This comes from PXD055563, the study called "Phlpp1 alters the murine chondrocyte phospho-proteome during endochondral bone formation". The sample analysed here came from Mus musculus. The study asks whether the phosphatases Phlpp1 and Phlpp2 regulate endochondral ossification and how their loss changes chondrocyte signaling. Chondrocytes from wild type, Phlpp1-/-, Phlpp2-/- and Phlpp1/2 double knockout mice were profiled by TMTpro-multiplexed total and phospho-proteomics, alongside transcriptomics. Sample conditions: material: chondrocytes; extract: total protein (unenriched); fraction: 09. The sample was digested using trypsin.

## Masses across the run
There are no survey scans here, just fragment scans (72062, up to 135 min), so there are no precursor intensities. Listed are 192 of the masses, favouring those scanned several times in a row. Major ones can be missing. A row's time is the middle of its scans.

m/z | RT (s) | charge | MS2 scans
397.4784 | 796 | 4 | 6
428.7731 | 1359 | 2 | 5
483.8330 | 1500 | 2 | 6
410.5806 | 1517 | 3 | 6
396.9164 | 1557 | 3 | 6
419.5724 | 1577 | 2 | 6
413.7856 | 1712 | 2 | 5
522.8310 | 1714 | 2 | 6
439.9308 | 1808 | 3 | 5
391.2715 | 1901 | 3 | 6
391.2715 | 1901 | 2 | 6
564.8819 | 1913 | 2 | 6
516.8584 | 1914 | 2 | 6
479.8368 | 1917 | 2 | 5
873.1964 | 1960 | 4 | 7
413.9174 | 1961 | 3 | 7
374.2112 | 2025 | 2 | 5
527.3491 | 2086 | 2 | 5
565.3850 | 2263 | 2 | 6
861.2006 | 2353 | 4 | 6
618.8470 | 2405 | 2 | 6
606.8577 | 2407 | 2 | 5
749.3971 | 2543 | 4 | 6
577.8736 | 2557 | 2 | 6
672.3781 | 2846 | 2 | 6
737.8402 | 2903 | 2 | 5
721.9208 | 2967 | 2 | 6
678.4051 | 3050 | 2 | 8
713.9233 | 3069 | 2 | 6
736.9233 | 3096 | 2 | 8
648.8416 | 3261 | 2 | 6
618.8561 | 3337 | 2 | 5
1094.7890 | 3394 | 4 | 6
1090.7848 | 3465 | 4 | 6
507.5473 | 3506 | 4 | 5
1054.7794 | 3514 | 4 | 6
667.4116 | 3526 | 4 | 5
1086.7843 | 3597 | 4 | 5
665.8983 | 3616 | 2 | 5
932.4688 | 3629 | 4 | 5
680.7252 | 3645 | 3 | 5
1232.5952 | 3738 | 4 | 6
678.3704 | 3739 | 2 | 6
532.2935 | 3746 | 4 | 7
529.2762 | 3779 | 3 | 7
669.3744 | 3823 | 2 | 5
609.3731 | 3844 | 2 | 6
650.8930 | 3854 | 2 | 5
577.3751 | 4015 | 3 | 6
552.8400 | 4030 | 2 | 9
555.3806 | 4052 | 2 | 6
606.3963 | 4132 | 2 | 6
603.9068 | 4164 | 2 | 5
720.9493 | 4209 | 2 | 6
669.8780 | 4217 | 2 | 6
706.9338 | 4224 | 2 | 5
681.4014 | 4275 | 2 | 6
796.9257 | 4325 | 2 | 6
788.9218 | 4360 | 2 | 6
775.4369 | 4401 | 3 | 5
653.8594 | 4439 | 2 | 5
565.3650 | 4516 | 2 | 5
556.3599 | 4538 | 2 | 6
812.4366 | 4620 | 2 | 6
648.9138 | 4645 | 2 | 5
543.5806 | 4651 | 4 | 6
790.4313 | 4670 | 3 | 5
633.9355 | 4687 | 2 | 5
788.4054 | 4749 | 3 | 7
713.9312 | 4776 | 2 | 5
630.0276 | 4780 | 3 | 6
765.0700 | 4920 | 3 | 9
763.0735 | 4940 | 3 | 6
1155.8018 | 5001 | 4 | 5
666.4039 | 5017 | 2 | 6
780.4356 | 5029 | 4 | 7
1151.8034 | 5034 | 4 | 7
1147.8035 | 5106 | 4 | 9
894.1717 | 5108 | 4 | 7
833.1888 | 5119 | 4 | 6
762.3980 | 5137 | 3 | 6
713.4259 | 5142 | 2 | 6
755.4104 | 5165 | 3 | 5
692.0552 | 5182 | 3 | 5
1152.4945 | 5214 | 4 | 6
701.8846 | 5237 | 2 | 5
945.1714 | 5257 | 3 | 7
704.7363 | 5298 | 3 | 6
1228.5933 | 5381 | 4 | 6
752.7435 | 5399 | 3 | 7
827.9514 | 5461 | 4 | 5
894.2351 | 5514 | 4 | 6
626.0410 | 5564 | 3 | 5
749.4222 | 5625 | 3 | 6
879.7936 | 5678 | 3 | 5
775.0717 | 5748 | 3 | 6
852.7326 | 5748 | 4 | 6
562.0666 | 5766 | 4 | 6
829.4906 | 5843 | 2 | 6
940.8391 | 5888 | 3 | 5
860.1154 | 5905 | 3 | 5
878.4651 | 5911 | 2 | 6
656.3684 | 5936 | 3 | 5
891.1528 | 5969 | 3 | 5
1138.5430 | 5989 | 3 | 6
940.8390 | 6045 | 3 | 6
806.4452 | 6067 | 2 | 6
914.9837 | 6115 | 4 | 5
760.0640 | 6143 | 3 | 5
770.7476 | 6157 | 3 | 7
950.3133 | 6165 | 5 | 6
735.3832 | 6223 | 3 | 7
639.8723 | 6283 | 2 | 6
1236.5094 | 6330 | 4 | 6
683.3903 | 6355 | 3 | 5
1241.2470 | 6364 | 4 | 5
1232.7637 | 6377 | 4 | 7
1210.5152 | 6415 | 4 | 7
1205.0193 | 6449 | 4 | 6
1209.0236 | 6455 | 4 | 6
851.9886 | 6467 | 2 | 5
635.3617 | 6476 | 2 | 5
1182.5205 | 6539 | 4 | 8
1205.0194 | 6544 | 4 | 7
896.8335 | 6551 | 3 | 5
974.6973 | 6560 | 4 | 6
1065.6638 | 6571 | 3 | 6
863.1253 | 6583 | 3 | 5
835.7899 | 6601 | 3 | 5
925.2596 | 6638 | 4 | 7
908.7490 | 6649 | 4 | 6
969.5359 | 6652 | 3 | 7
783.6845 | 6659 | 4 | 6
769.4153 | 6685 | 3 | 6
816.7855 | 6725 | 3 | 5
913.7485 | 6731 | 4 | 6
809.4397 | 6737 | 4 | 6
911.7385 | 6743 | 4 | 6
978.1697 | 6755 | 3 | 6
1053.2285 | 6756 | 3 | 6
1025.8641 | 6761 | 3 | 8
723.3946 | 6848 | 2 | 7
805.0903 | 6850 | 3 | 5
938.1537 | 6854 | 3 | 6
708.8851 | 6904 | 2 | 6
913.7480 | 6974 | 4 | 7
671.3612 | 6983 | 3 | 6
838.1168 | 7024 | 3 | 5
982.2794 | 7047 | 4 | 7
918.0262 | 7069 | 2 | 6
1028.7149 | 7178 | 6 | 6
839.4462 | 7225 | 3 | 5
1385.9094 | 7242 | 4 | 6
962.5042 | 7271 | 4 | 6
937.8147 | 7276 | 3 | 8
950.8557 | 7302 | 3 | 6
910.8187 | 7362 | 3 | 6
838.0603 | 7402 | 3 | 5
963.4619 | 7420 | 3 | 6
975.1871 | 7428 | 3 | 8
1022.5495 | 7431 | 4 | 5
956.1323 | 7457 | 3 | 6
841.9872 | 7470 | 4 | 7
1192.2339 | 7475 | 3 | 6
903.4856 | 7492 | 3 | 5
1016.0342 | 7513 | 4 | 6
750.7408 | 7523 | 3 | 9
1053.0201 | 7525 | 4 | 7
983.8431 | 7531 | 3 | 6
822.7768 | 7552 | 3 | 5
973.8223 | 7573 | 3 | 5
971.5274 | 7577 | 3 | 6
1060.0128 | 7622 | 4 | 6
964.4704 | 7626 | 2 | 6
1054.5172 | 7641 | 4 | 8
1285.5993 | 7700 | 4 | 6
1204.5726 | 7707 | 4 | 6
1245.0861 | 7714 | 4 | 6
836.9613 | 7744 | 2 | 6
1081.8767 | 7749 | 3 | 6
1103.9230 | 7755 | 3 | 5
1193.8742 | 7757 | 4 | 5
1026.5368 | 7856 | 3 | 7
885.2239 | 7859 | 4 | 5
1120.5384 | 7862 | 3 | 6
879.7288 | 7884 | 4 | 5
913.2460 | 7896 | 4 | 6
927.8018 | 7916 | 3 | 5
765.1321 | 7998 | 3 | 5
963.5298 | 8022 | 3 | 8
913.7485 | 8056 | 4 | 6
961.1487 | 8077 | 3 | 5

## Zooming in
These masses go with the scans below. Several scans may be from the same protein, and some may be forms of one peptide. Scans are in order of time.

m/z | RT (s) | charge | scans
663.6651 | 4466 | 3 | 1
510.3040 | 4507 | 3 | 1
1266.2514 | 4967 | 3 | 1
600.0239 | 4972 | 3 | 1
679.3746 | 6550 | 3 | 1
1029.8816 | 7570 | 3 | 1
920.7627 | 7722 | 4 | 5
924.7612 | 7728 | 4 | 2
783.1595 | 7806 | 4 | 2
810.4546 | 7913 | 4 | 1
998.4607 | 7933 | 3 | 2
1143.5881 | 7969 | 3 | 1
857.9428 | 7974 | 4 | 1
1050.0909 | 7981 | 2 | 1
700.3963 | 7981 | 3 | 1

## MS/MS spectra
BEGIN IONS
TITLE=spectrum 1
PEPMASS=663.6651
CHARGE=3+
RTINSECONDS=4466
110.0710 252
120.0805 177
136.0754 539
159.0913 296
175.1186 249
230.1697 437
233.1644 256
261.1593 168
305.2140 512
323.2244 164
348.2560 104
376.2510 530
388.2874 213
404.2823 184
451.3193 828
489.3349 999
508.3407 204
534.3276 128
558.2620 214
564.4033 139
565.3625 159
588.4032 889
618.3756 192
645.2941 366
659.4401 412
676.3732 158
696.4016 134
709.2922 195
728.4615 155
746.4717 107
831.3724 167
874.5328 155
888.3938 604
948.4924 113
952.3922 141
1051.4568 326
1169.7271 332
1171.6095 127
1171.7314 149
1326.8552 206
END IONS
Peak assignments:
immonium Y	136.08
immonium W	159.09
y1	175.12
tag ion	305.21
a1	348.26
b1	376.25
b2	489.33
y5-CH4SO	558.26
b3	588.40
y6-CH4SO	645.29
b4	659.44
y6	709.29
b5-H2O	728.46
b5	746.47
y7-CH4SO	831.37
b6	874.53
y8-CH4SO	888.39
y8	952.39
y9-CH4SO	1051.46
Likeliest peptide: [TMTpro]-ALVASQYGWSGNM[Oxidation]ER (confidence 0.99)
From: Endoplasmin (Hsp90b1, P08113)

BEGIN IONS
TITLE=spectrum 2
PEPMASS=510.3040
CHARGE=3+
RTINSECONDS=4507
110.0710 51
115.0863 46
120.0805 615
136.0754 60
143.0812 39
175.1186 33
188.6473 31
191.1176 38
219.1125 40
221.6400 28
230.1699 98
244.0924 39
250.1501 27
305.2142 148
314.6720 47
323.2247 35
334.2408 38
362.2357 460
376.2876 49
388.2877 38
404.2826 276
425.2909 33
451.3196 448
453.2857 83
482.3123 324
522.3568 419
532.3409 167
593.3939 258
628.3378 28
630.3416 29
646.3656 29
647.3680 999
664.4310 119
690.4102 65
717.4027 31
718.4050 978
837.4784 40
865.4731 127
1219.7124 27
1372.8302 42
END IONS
Peak assignments:
int AA-CO	115.09
immonium F	120.08
int AA	143.08
int AF-CO	191.12
int AF	219.11
int QD	244.09
tag ion	305.21
a1	376.29
b1	404.28
y1	451.32
y2	522.36
b2	532.34
y3	593.39
b3-NH3	630.34
b3	647.37
y4	664.43
a4	690.41
b4	718.41
a5	837.48
b5	865.47
Likeliest peptide: [TMTpro]-VQDAFAAAK[TMTpro] (confidence 0.99)
From: Large neutral amino acids transporter small subunit 1 (Slc7a5, Q9Z127)

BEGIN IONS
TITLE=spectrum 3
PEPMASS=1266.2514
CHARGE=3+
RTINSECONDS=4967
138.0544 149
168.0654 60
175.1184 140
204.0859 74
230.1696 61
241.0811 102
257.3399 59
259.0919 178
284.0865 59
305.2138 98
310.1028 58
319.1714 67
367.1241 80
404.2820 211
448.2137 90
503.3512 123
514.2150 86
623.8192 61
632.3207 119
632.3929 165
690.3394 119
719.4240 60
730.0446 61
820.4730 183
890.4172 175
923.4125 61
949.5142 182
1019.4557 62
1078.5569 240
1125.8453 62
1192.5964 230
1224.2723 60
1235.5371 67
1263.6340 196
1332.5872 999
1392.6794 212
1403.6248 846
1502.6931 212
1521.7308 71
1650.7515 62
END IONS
Peak assignments:
y1	175.12
int EE-H2O	241.08
int EE	259.09
tag ion	305.21
y3	319.17
b1	404.28
y4	448.21
b2	503.35
int PSEEA	514.22
b3	632.39
y6	690.34
b4	719.42
b5	820.47
y8	890.42
b6	949.51
y9	1019.46
b7	1078.56
b8	1192.60
y11	1235.54
b9	1263.63
y12	1332.59
b10	1392.68
y13	1403.62
y14	1502.69
b11	1521.73
b12	1650.75
Likeliest peptide: [TMTpro]-VVESTEENAEEEEGNETLVAPSEEAELEESGR picked at isotope +1 (confidence 0.98)
From: TATA element modulatory factor (Tmf1, B9EKI3)

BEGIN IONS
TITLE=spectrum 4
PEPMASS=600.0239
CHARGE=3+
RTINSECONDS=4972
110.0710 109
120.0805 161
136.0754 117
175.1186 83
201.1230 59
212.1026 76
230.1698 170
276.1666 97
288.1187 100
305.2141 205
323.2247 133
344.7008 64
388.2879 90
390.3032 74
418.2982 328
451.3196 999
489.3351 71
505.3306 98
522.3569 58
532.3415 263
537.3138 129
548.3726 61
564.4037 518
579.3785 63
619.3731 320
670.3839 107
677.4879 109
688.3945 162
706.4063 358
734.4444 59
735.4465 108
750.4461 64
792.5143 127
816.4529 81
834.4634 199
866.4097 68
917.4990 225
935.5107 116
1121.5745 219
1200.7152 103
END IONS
Peak assignments:
int TAD	288.12
tag ion	305.21
a1	390.30
b1	418.30
y1	451.32
b2	532.34
y2	564.40
b3	619.37
y3	677.49
b4-H2O	688.39
b4	706.41
y4	792.51
b5-H2O	816.45
b5	834.46
b6-H2O	917.50
b6	935.51
b8	1121.57
Likeliest peptide: [TMTpro]-LNSSQTADLLK[TMTpro] (confidence 0.99)
From: TATA element modulatory factor (Tmf1, B9EKI3)

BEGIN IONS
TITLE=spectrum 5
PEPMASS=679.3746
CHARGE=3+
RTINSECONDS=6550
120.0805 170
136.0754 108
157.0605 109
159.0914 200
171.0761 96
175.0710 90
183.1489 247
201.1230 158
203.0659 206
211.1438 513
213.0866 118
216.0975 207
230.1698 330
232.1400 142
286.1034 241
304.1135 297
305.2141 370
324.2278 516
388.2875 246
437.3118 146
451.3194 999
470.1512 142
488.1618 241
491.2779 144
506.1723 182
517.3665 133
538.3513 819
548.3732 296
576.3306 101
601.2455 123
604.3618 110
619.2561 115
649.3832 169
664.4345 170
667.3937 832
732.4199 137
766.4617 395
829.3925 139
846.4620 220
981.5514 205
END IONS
Peak assignments:
a2	175.07
int IP-CO	183.15
int LS	201.12
b2	203.07
int IP	211.14
int SQ	216.10
b3-H2O	286.10
b3	304.11
tag ion	305.21
int IPL	324.23
int IPLL	437.31
y1	451.32
b5-H2O	488.16
y6^2	491.28
b5	506.17
y2	538.35
b6-H2O	601.25
y8^2	604.36
b6	619.26
y3-H2O	649.38
y3	667.39
y4	766.46
b8	829.39
y6	981.55
Likeliest peptide: SDTSDIPLLLSQVESK[TMTpro] (confidence 0.99)
From: Protein FAM98B (Fam98b, Q80VD1)

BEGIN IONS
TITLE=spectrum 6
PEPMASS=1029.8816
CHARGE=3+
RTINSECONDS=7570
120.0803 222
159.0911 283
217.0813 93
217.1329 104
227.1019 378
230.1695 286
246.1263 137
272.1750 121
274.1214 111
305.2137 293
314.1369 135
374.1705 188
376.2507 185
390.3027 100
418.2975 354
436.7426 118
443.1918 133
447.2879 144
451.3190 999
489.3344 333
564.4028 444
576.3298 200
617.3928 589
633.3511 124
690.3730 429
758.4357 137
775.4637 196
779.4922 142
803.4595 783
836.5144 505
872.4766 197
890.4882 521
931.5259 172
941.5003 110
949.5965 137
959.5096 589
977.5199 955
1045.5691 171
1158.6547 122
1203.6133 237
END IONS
Peak assignments:
immonium F	120.08
immonium W	159.09
int SE	217.08
int PE	227.10
int LC[Carbamidomethyl]-CO	246.13
int LC[Carbamidomethyl]	274.12
tag ion	305.21
int PEF	374.17
b1	376.25
b2	447.29
y1	451.32
y2	564.40
b3	576.33
b4	633.35
b5	690.37
a6	775.46
y4	779.49
b6	803.46
y5	836.51
b7-H2O	872.48
b7	890.49
y6	949.60
b8-H2O	959.51
b8	977.52
b10	1203.61
Likeliest peptide: [TMTpro]-AAEGGLSSPEFSELC[Carbamidomethyl]IWLGSQIK[TMTpro] (confidence 0.99)
From: Protein FAM98B (Fam98b, Q80VD1)

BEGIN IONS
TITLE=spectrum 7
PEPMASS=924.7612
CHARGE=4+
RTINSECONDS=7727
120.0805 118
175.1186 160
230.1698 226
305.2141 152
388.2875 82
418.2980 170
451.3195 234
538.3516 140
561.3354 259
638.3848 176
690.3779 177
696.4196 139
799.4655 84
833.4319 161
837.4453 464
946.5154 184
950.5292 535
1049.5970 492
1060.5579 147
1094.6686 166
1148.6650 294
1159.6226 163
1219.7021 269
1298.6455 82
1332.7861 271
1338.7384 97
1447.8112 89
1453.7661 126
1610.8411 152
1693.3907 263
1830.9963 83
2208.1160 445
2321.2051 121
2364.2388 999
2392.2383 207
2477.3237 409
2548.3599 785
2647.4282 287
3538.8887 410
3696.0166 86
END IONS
Peak assignments:
immonium F	120.08
y1	175.12
tag ion	305.21
b1	418.30
y5	561.34
y6	690.38
y7	837.45
y8	950.53
y9	1049.60
b4	1094.67
y10	1148.67
y11	1219.70
y12	1332.79
b6	1338.74
y13	1447.81
b7	1453.77
y14	1610.84
b12	2364.24
b13	2477.32
b14	2548.36
b15	2647.43
precursor	3696.02
Likeliest peptide: [TMTpro]-IK[TMTpro]EDEDDK[TMTpro]TVM[Dioxidation]DLAVVLFETATLR (confidence 0.90)
From: Endoplasmin (Hsp90b1, P08113)

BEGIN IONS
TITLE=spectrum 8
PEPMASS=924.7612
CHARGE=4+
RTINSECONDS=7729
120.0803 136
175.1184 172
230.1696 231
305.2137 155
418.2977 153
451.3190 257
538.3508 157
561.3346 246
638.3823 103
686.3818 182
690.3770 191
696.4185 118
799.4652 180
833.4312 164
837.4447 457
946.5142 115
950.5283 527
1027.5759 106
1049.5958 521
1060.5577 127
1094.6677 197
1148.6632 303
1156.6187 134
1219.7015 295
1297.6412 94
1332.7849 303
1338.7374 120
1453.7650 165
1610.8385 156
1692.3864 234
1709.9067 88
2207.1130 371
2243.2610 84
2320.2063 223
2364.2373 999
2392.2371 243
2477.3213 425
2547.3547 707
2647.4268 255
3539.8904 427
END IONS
The same precursor as scan 7 and at about the same time. Shared peaks include scan 7's y6, y7, y8, y9, y10, y11, y12 and y14.
Peak assignments:
immonium F	120.08
y1	175.12
tag ion	305.21
b1	418.30
y5	561.33
y6	690.38
y7	837.44
y8	950.53
y9	1049.60
b4	1094.67
y10	1148.66
y11	1219.70
y12	1332.78
b6	1338.74
b7	1453.77
y14	1610.84
y15	1709.91
y17	2243.26
b12	2364.24
b13	2477.32
b15	2647.43
Likeliest peptide: [TMTpro]-IK[TMTpro]EDEDDK[TMTpro]TVM[Dioxidation]DLAVVLFETATLR (confidence 0.80); anything else (confidence 0.20)
From: Endoplasmin (Hsp90b1, P08113), if the peptide is right

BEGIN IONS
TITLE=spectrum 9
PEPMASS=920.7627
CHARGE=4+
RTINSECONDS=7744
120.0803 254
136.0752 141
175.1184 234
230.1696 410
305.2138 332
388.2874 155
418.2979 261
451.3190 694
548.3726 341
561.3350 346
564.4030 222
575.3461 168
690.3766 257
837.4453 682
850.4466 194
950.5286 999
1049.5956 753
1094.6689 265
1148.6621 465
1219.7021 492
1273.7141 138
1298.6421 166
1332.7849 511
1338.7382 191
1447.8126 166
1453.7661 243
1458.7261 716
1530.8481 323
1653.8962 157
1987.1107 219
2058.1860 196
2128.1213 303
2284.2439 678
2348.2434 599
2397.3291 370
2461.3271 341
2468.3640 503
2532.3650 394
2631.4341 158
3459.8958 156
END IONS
Relative to scan 7, the neutral mass is about 15.99 Da lighter. Recurring here: that scan's y6, y7, y8, y9, y10, y11, y12 and y13. Shifted by that mass: scan 7's b12 to 2348.24, b13 to 2461.33, b14 to 2532.37, b15 to 2631.43.
Peak assignments:
immonium F	120.08
y1	175.12
tag ion	305.21
b1	418.30
y5	561.34
y6	690.38
y7	837.45
y8	950.53
y9	1049.60
b4	1094.67
y10	1148.66
y11	1219.70
y12	1332.78
b6	1338.74
y13	1447.81
b7	1453.77
y14-CH4SO	1530.85
b9	1987.11
b12-CH4SO	2284.24
b12	2348.24
b13-CH4SO	2397.33
b13	2461.33
b14-CH4SO	2468.36
b14	2532.37
b15	2631.43
Likeliest peptide: [TMTpro]-IK[TMTpro]EDEDDK[TMTpro]TVM[Oxidation]DLAVVLFETATLR (confidence 0.99)
From: Endoplasmin (Hsp90b1, P08113)

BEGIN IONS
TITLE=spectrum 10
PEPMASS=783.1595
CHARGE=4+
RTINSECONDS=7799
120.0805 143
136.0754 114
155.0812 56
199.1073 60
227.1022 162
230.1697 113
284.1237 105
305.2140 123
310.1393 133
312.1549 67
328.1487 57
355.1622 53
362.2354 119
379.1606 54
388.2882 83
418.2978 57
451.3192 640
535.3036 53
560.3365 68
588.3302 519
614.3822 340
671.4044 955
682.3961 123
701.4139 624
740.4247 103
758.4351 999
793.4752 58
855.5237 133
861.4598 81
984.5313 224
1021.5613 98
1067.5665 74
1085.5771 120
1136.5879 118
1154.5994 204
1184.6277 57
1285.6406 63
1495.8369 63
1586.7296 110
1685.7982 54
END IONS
Peak assignments:
immonium Y	136.08
int GP	155.08
int PE-CO	199.11
int PE	227.10
int GPE	284.12
tag ion	305.21
int PET-H2O	310.14
int PET	328.15
b1	362.24
y1	451.32
a3	560.34
b3	588.33
y2	614.38
y3	671.40
b4	701.41
b5-H2O	740.42
b5	758.44
y5	855.52
b7	984.53
b8-H2O	1067.57
b8	1085.58
b9-H2O	1154.60
b10-H2O	1285.64
b13-H2O	1586.73
b14-H2O	1685.80
Likeliest peptide: [TMTpro]-GPELGPETSMEGDVLDTLEALGYK[TMTpro] (confidence 0.90)
From: Protein FAM98B (Fam98b, Q80VD1)

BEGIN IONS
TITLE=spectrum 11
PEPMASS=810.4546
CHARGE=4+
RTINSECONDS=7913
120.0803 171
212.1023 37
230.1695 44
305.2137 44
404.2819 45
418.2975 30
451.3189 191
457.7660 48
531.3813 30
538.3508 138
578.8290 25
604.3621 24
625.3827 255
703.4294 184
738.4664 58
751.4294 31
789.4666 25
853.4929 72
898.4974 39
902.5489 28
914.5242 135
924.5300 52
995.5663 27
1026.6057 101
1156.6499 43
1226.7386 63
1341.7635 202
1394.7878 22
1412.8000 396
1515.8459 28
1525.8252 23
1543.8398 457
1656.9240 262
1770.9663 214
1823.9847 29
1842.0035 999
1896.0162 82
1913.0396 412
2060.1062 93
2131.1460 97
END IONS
Peak assignments:
immonium F	120.08
tag ion	305.21
b1	404.28
y1	451.32
y2	538.35
y3	625.38
y4	738.47
y5	853.49
y6	924.53
y7	995.57
b5	1226.74
b6	1341.76
b7-H2O	1394.79
b7	1412.80
a8	1515.85
b8-H2O	1525.83
b8	1543.84
b9	1656.92
b10	1770.97
b11-H2O	1823.98
b11	1842.00
b12-NH3	1896.02
b12	1913.04
b13	2060.11
b14	2131.15
Likeliest peptide: [TMTpro]-VFQDK[TMTpro]DAMLNAAFALAADISSK[TMTpro] (confidence 0.99)
From: Delta(3,5)-Delta(2,4)-dienoyl-CoA isomerase, mitochondrial (Ech1, O35459)

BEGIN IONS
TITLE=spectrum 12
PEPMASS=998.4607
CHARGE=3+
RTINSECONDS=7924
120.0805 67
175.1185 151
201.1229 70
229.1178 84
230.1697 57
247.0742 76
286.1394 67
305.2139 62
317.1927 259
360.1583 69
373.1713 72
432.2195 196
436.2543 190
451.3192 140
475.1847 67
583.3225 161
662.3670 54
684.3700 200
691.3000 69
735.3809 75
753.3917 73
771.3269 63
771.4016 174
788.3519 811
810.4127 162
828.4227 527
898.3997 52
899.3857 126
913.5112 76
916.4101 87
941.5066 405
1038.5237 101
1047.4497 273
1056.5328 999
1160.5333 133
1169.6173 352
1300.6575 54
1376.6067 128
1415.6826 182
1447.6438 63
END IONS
Peak assignments:
immonium F	120.08
y1	175.12
int ID-CO	201.12
int ID	229.12
int MD	247.07
int GID	286.14
tag ion	305.21
y3	317.19
int DLM	360.16
int SGID	373.17
y4	432.22
b1	436.25
int DLMD	475.18
b2	583.32
b3	684.37
y7	691.30
b4-H2O	753.39
y8-NH3	771.33
b4	771.40
y8	788.35
b5-H2O	810.41
b5	828.42
y9-H2O	898.40
y9-NH3	899.39
a6	913.51
y9	916.41
b6	941.51
b7-H2O	1038.52
y10	1047.45
b7	1056.53
y11	1160.53
b8	1169.62
b9	1300.66
y13	1376.61
b10	1415.68
y14	1447.64
Likeliest peptide: [TMTpro]-MFTSGIDLMDMASELMQPSGDDAAR (confidence 0.99)
From: Delta(3,5)-Delta(2,4)-dienoyl-CoA isomerase, mitochondrial (Ech1, O35459)

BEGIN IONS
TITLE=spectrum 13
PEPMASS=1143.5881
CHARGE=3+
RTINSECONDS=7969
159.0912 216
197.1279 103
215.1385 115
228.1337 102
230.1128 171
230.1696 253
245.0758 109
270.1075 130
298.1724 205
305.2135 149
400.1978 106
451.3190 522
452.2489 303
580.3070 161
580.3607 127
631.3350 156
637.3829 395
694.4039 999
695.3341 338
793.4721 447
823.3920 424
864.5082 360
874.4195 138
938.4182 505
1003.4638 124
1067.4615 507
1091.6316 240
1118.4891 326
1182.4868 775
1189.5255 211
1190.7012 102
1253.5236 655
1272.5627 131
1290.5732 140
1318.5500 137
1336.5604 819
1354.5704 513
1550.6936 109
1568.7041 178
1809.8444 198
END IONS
Peak assignments:
immonium W	159.09
int TL-H2O	197.13
int TL	215.14
int NL	228.13
int TQ	230.11
int DE	245.08
tag ion	305.21
int WVN	400.20
y1	451.32
b1	452.25
b2	580.31
y2	580.36
b3-CH4SO	631.34
y3	637.38
y4	694.40
b3	695.33
y5	793.47
b4	823.39
y6	864.51
b5-CH4SO	874.42
b5	938.42
b6-CH4SO	1003.46
b6	1067.46
y8	1091.63
b7-CH4SO	1118.49
b7	1182.49
b8-CH4SO	1189.53
y9	1190.70
b8	1253.52
b9-CH4SO	1290.57
b9-H2O	1336.56
b9	1354.57
b11-H2O	1550.69
b11	1568.70
b13	1809.84
Likeliest peptide: [TMTpro]-M[Oxidation]QDQDEDATLTQLATAWVNLAVGGEK[TMTpro] (confidence 0.99)
From: Coatomer subunit epsilon (Cope, O89079)

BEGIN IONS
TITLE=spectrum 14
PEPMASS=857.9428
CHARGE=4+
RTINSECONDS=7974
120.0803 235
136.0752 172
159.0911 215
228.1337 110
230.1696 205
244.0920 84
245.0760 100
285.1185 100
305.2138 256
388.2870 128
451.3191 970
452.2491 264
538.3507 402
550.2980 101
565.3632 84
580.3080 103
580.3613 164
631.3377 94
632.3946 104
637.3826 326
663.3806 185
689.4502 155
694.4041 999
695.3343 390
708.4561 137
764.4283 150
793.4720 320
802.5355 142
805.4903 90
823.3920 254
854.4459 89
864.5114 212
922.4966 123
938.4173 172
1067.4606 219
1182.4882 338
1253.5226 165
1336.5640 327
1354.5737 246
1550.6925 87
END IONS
Same neutral mass as scan 13, at another charge and at about the same time. Shared peaks include that scan's b8, b9, y1, y2, y3, y4, y5 and y6.
Peak assignments:
immonium W	159.09
int NL	228.13
int QD	244.09
int DE	245.08
tag ion	305.21
y1	451.32
b1	452.25
b2	580.31
y2	580.36
b3-CH4SO	631.34
y3	637.38
y4	694.40
b3	695.33
y5	793.47
b4	823.39
y6	864.51
b5	938.42
b6	1067.46
b7	1182.49
b8	1253.52
b9-H2O	1336.56
b9	1354.57
b11-H2O	1550.69
Likeliest peptide: [TMTpro]-M[Oxidation]QDQDEDATLTQLATAWVNLAVGGEK[TMTpro] (confidence 0.99)
From: Coatomer subunit epsilon (Cope, O89079)

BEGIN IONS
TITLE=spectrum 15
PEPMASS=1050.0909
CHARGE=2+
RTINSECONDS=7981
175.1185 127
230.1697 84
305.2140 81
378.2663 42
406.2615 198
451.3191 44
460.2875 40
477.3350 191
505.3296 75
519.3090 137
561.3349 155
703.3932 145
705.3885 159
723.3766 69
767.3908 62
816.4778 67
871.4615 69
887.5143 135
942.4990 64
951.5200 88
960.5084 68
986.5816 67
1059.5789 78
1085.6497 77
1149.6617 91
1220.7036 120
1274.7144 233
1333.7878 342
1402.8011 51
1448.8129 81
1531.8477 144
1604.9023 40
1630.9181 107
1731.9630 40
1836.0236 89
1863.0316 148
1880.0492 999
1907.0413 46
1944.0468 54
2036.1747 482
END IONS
Relative to scan 9, this peptide measures about 1580.85 Da lighter. Shared peaks include that scan's y1 and y5. Shifted by that mass: that scan's b9 to 406.26 (b1 here), b12 to 767.39 (b4 here), b14 to 951.52 (b6 here).
Peak assignments:
y1	175.12
tag ion	305.21
a1	378.27
b1	406.26
y4	460.29
a2	477.34
b2	505.33
y5	561.33
b4-CH4SO	703.39
b4	767.39
b5-CH4SO	816.48
b6-CH4SO	887.51
b6	951.52
b7-CH4SO	986.58
b8-CH4SO	1085.65
b15-H2O	1907.04
Likeliest peptide: [TMTpro]-TVM[Oxidation]DLAVVLFETATLR (confidence 0.99)
From: Endoplasmin (Hsp90b1, P08113)

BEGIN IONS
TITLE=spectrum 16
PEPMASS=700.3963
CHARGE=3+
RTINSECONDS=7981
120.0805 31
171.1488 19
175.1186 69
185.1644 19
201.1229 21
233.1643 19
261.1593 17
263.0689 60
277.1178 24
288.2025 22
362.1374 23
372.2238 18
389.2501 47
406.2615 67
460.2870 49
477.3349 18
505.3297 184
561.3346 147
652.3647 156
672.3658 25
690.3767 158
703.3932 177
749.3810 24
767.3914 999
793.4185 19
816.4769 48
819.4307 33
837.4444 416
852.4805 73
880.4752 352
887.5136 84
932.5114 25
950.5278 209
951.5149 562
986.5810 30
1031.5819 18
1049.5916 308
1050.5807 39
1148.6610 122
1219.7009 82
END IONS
The same neutral mass as scan 15, in a different charge state and at about the same time. Recurring here: scan 15's b1, b2, b4, b6, y1, y4 and y5.
Peak assignments:
immonium F	120.08
y1	175.12
int LF-CO	233.16
int LF	261.16
int M[Oxidation]D	263.07
int FE	277.12
y2	288.20
int VM[Oxidation]D	362.14
y3-NH3	372.22
y3	389.25
b1	406.26
y4	460.29
a2	477.33
b2	505.33
y5	561.33
b3	652.36
y6-H2O	672.37
y6	690.38
b4-CH4SO	703.39
b4-H2O	749.38
b4	767.39
b5-CH4SO	816.48
y7-H2O	819.43
y7	837.44
a5	852.48
b5	880.48
b6-CH4SO	887.51
y8-H2O	932.51
y8	950.53
b6	951.51
b7-CH4SO	986.58
y9-H2O	1031.58
y9	1049.59
b7	1050.58
y10	1148.66
y11	1219.70
Likeliest peptide: [TMTpro]-TVM[Oxidation]DLAVVLFETATLR (confidence 0.99)
From: Endoplasmin (Hsp90b1, P08113)

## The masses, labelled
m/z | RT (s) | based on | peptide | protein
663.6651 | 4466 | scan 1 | [TMTpro]-ALVASQYGWSGNM[Oxidation]ER | Hsp90b1
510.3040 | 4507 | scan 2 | [TMTpro]-VQDAFAAAK[TMTpro] | Slc7a5
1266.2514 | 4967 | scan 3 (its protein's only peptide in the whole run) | [TMTpro]-VVESTEENAEEEEGNETLVAPSEEAELEESGR picked at isotope +1 | Tmf1 (rests on one peptide)
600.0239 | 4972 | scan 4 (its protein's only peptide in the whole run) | [TMTpro]-LNSSQTADLLK[TMTpro] | Tmf1 (rests on one peptide)
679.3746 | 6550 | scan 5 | SDTSDIPLLLSQVESK[TMTpro] | Fam98b
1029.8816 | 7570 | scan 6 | [TMTpro]-AAEGGLSSPEFSELC[Carbamidomethyl]IWLGSQIK[TMTpro] | Fam98b
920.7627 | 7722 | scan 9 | [TMTpro]-IK[TMTpro]EDEDDK[TMTpro]TVM[Oxidation]DLAVVLFETATLR | Hsp90b1
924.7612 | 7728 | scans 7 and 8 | [TMTpro]-IK[TMTpro]EDEDDK[TMTpro]TVM[Dioxidation]DLAVVLFETATLR | Hsp90b1
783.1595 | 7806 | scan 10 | [TMTpro]-GPELGPETSMEGDVLDTLEALGYK[TMTpro] | Fam98b
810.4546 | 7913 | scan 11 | [TMTpro]-VFQDK[TMTpro]DAMLNAAFALAADISSK[TMTpro] | Ech1
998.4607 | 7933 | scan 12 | [TMTpro]-MFTSGIDLMDMASELMQPSGDDAAR | Ech1
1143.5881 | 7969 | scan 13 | [TMTpro]-M[Oxidation]QDQDEDATLTQLATAWVNLAVGGEK[TMTpro] | Cope
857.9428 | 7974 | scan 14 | [TMTpro]-M[Oxidation]QDQDEDATLTQLATAWVNLAVGGEK[TMTpro] | Cope
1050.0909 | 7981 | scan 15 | [TMTpro]-TVM[Oxidation]DLAVVLFETATLR | Hsp90b1
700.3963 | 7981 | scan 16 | [TMTpro]-TVM[Oxidation]DLAVVLFETATLR | Hsp90b1

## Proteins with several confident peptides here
- Scans 1, 7, 9, 15 and 16: 3 peptides of Endoplasmin (Hsp90b1, P08113). These scans cover residues 646-660 and 701-724 of its 802 residues. Scan 8 may belong here too.
- Scans 3 and 4: 2 peptides of TATA element modulatory factor (Tmf1, B9EKI3). These scans cover residues 365-396 and 537-547 of its 1091 residues.
- Scans 5, 6 and 10: 3 peptides of Protein FAM98B (Fam98b, Q80VD1). These scans cover residues 3-26, 38-60 and 162-177 of its 429 residues.
- Scans 11 and 12: 2 peptides of Delta(3,5)-Delta(2,4)-dienoyl-CoA isomerase, mitochondrial (Ech1, O35459). These scans cover residues 112-136 and 245-266 of its 327 residues.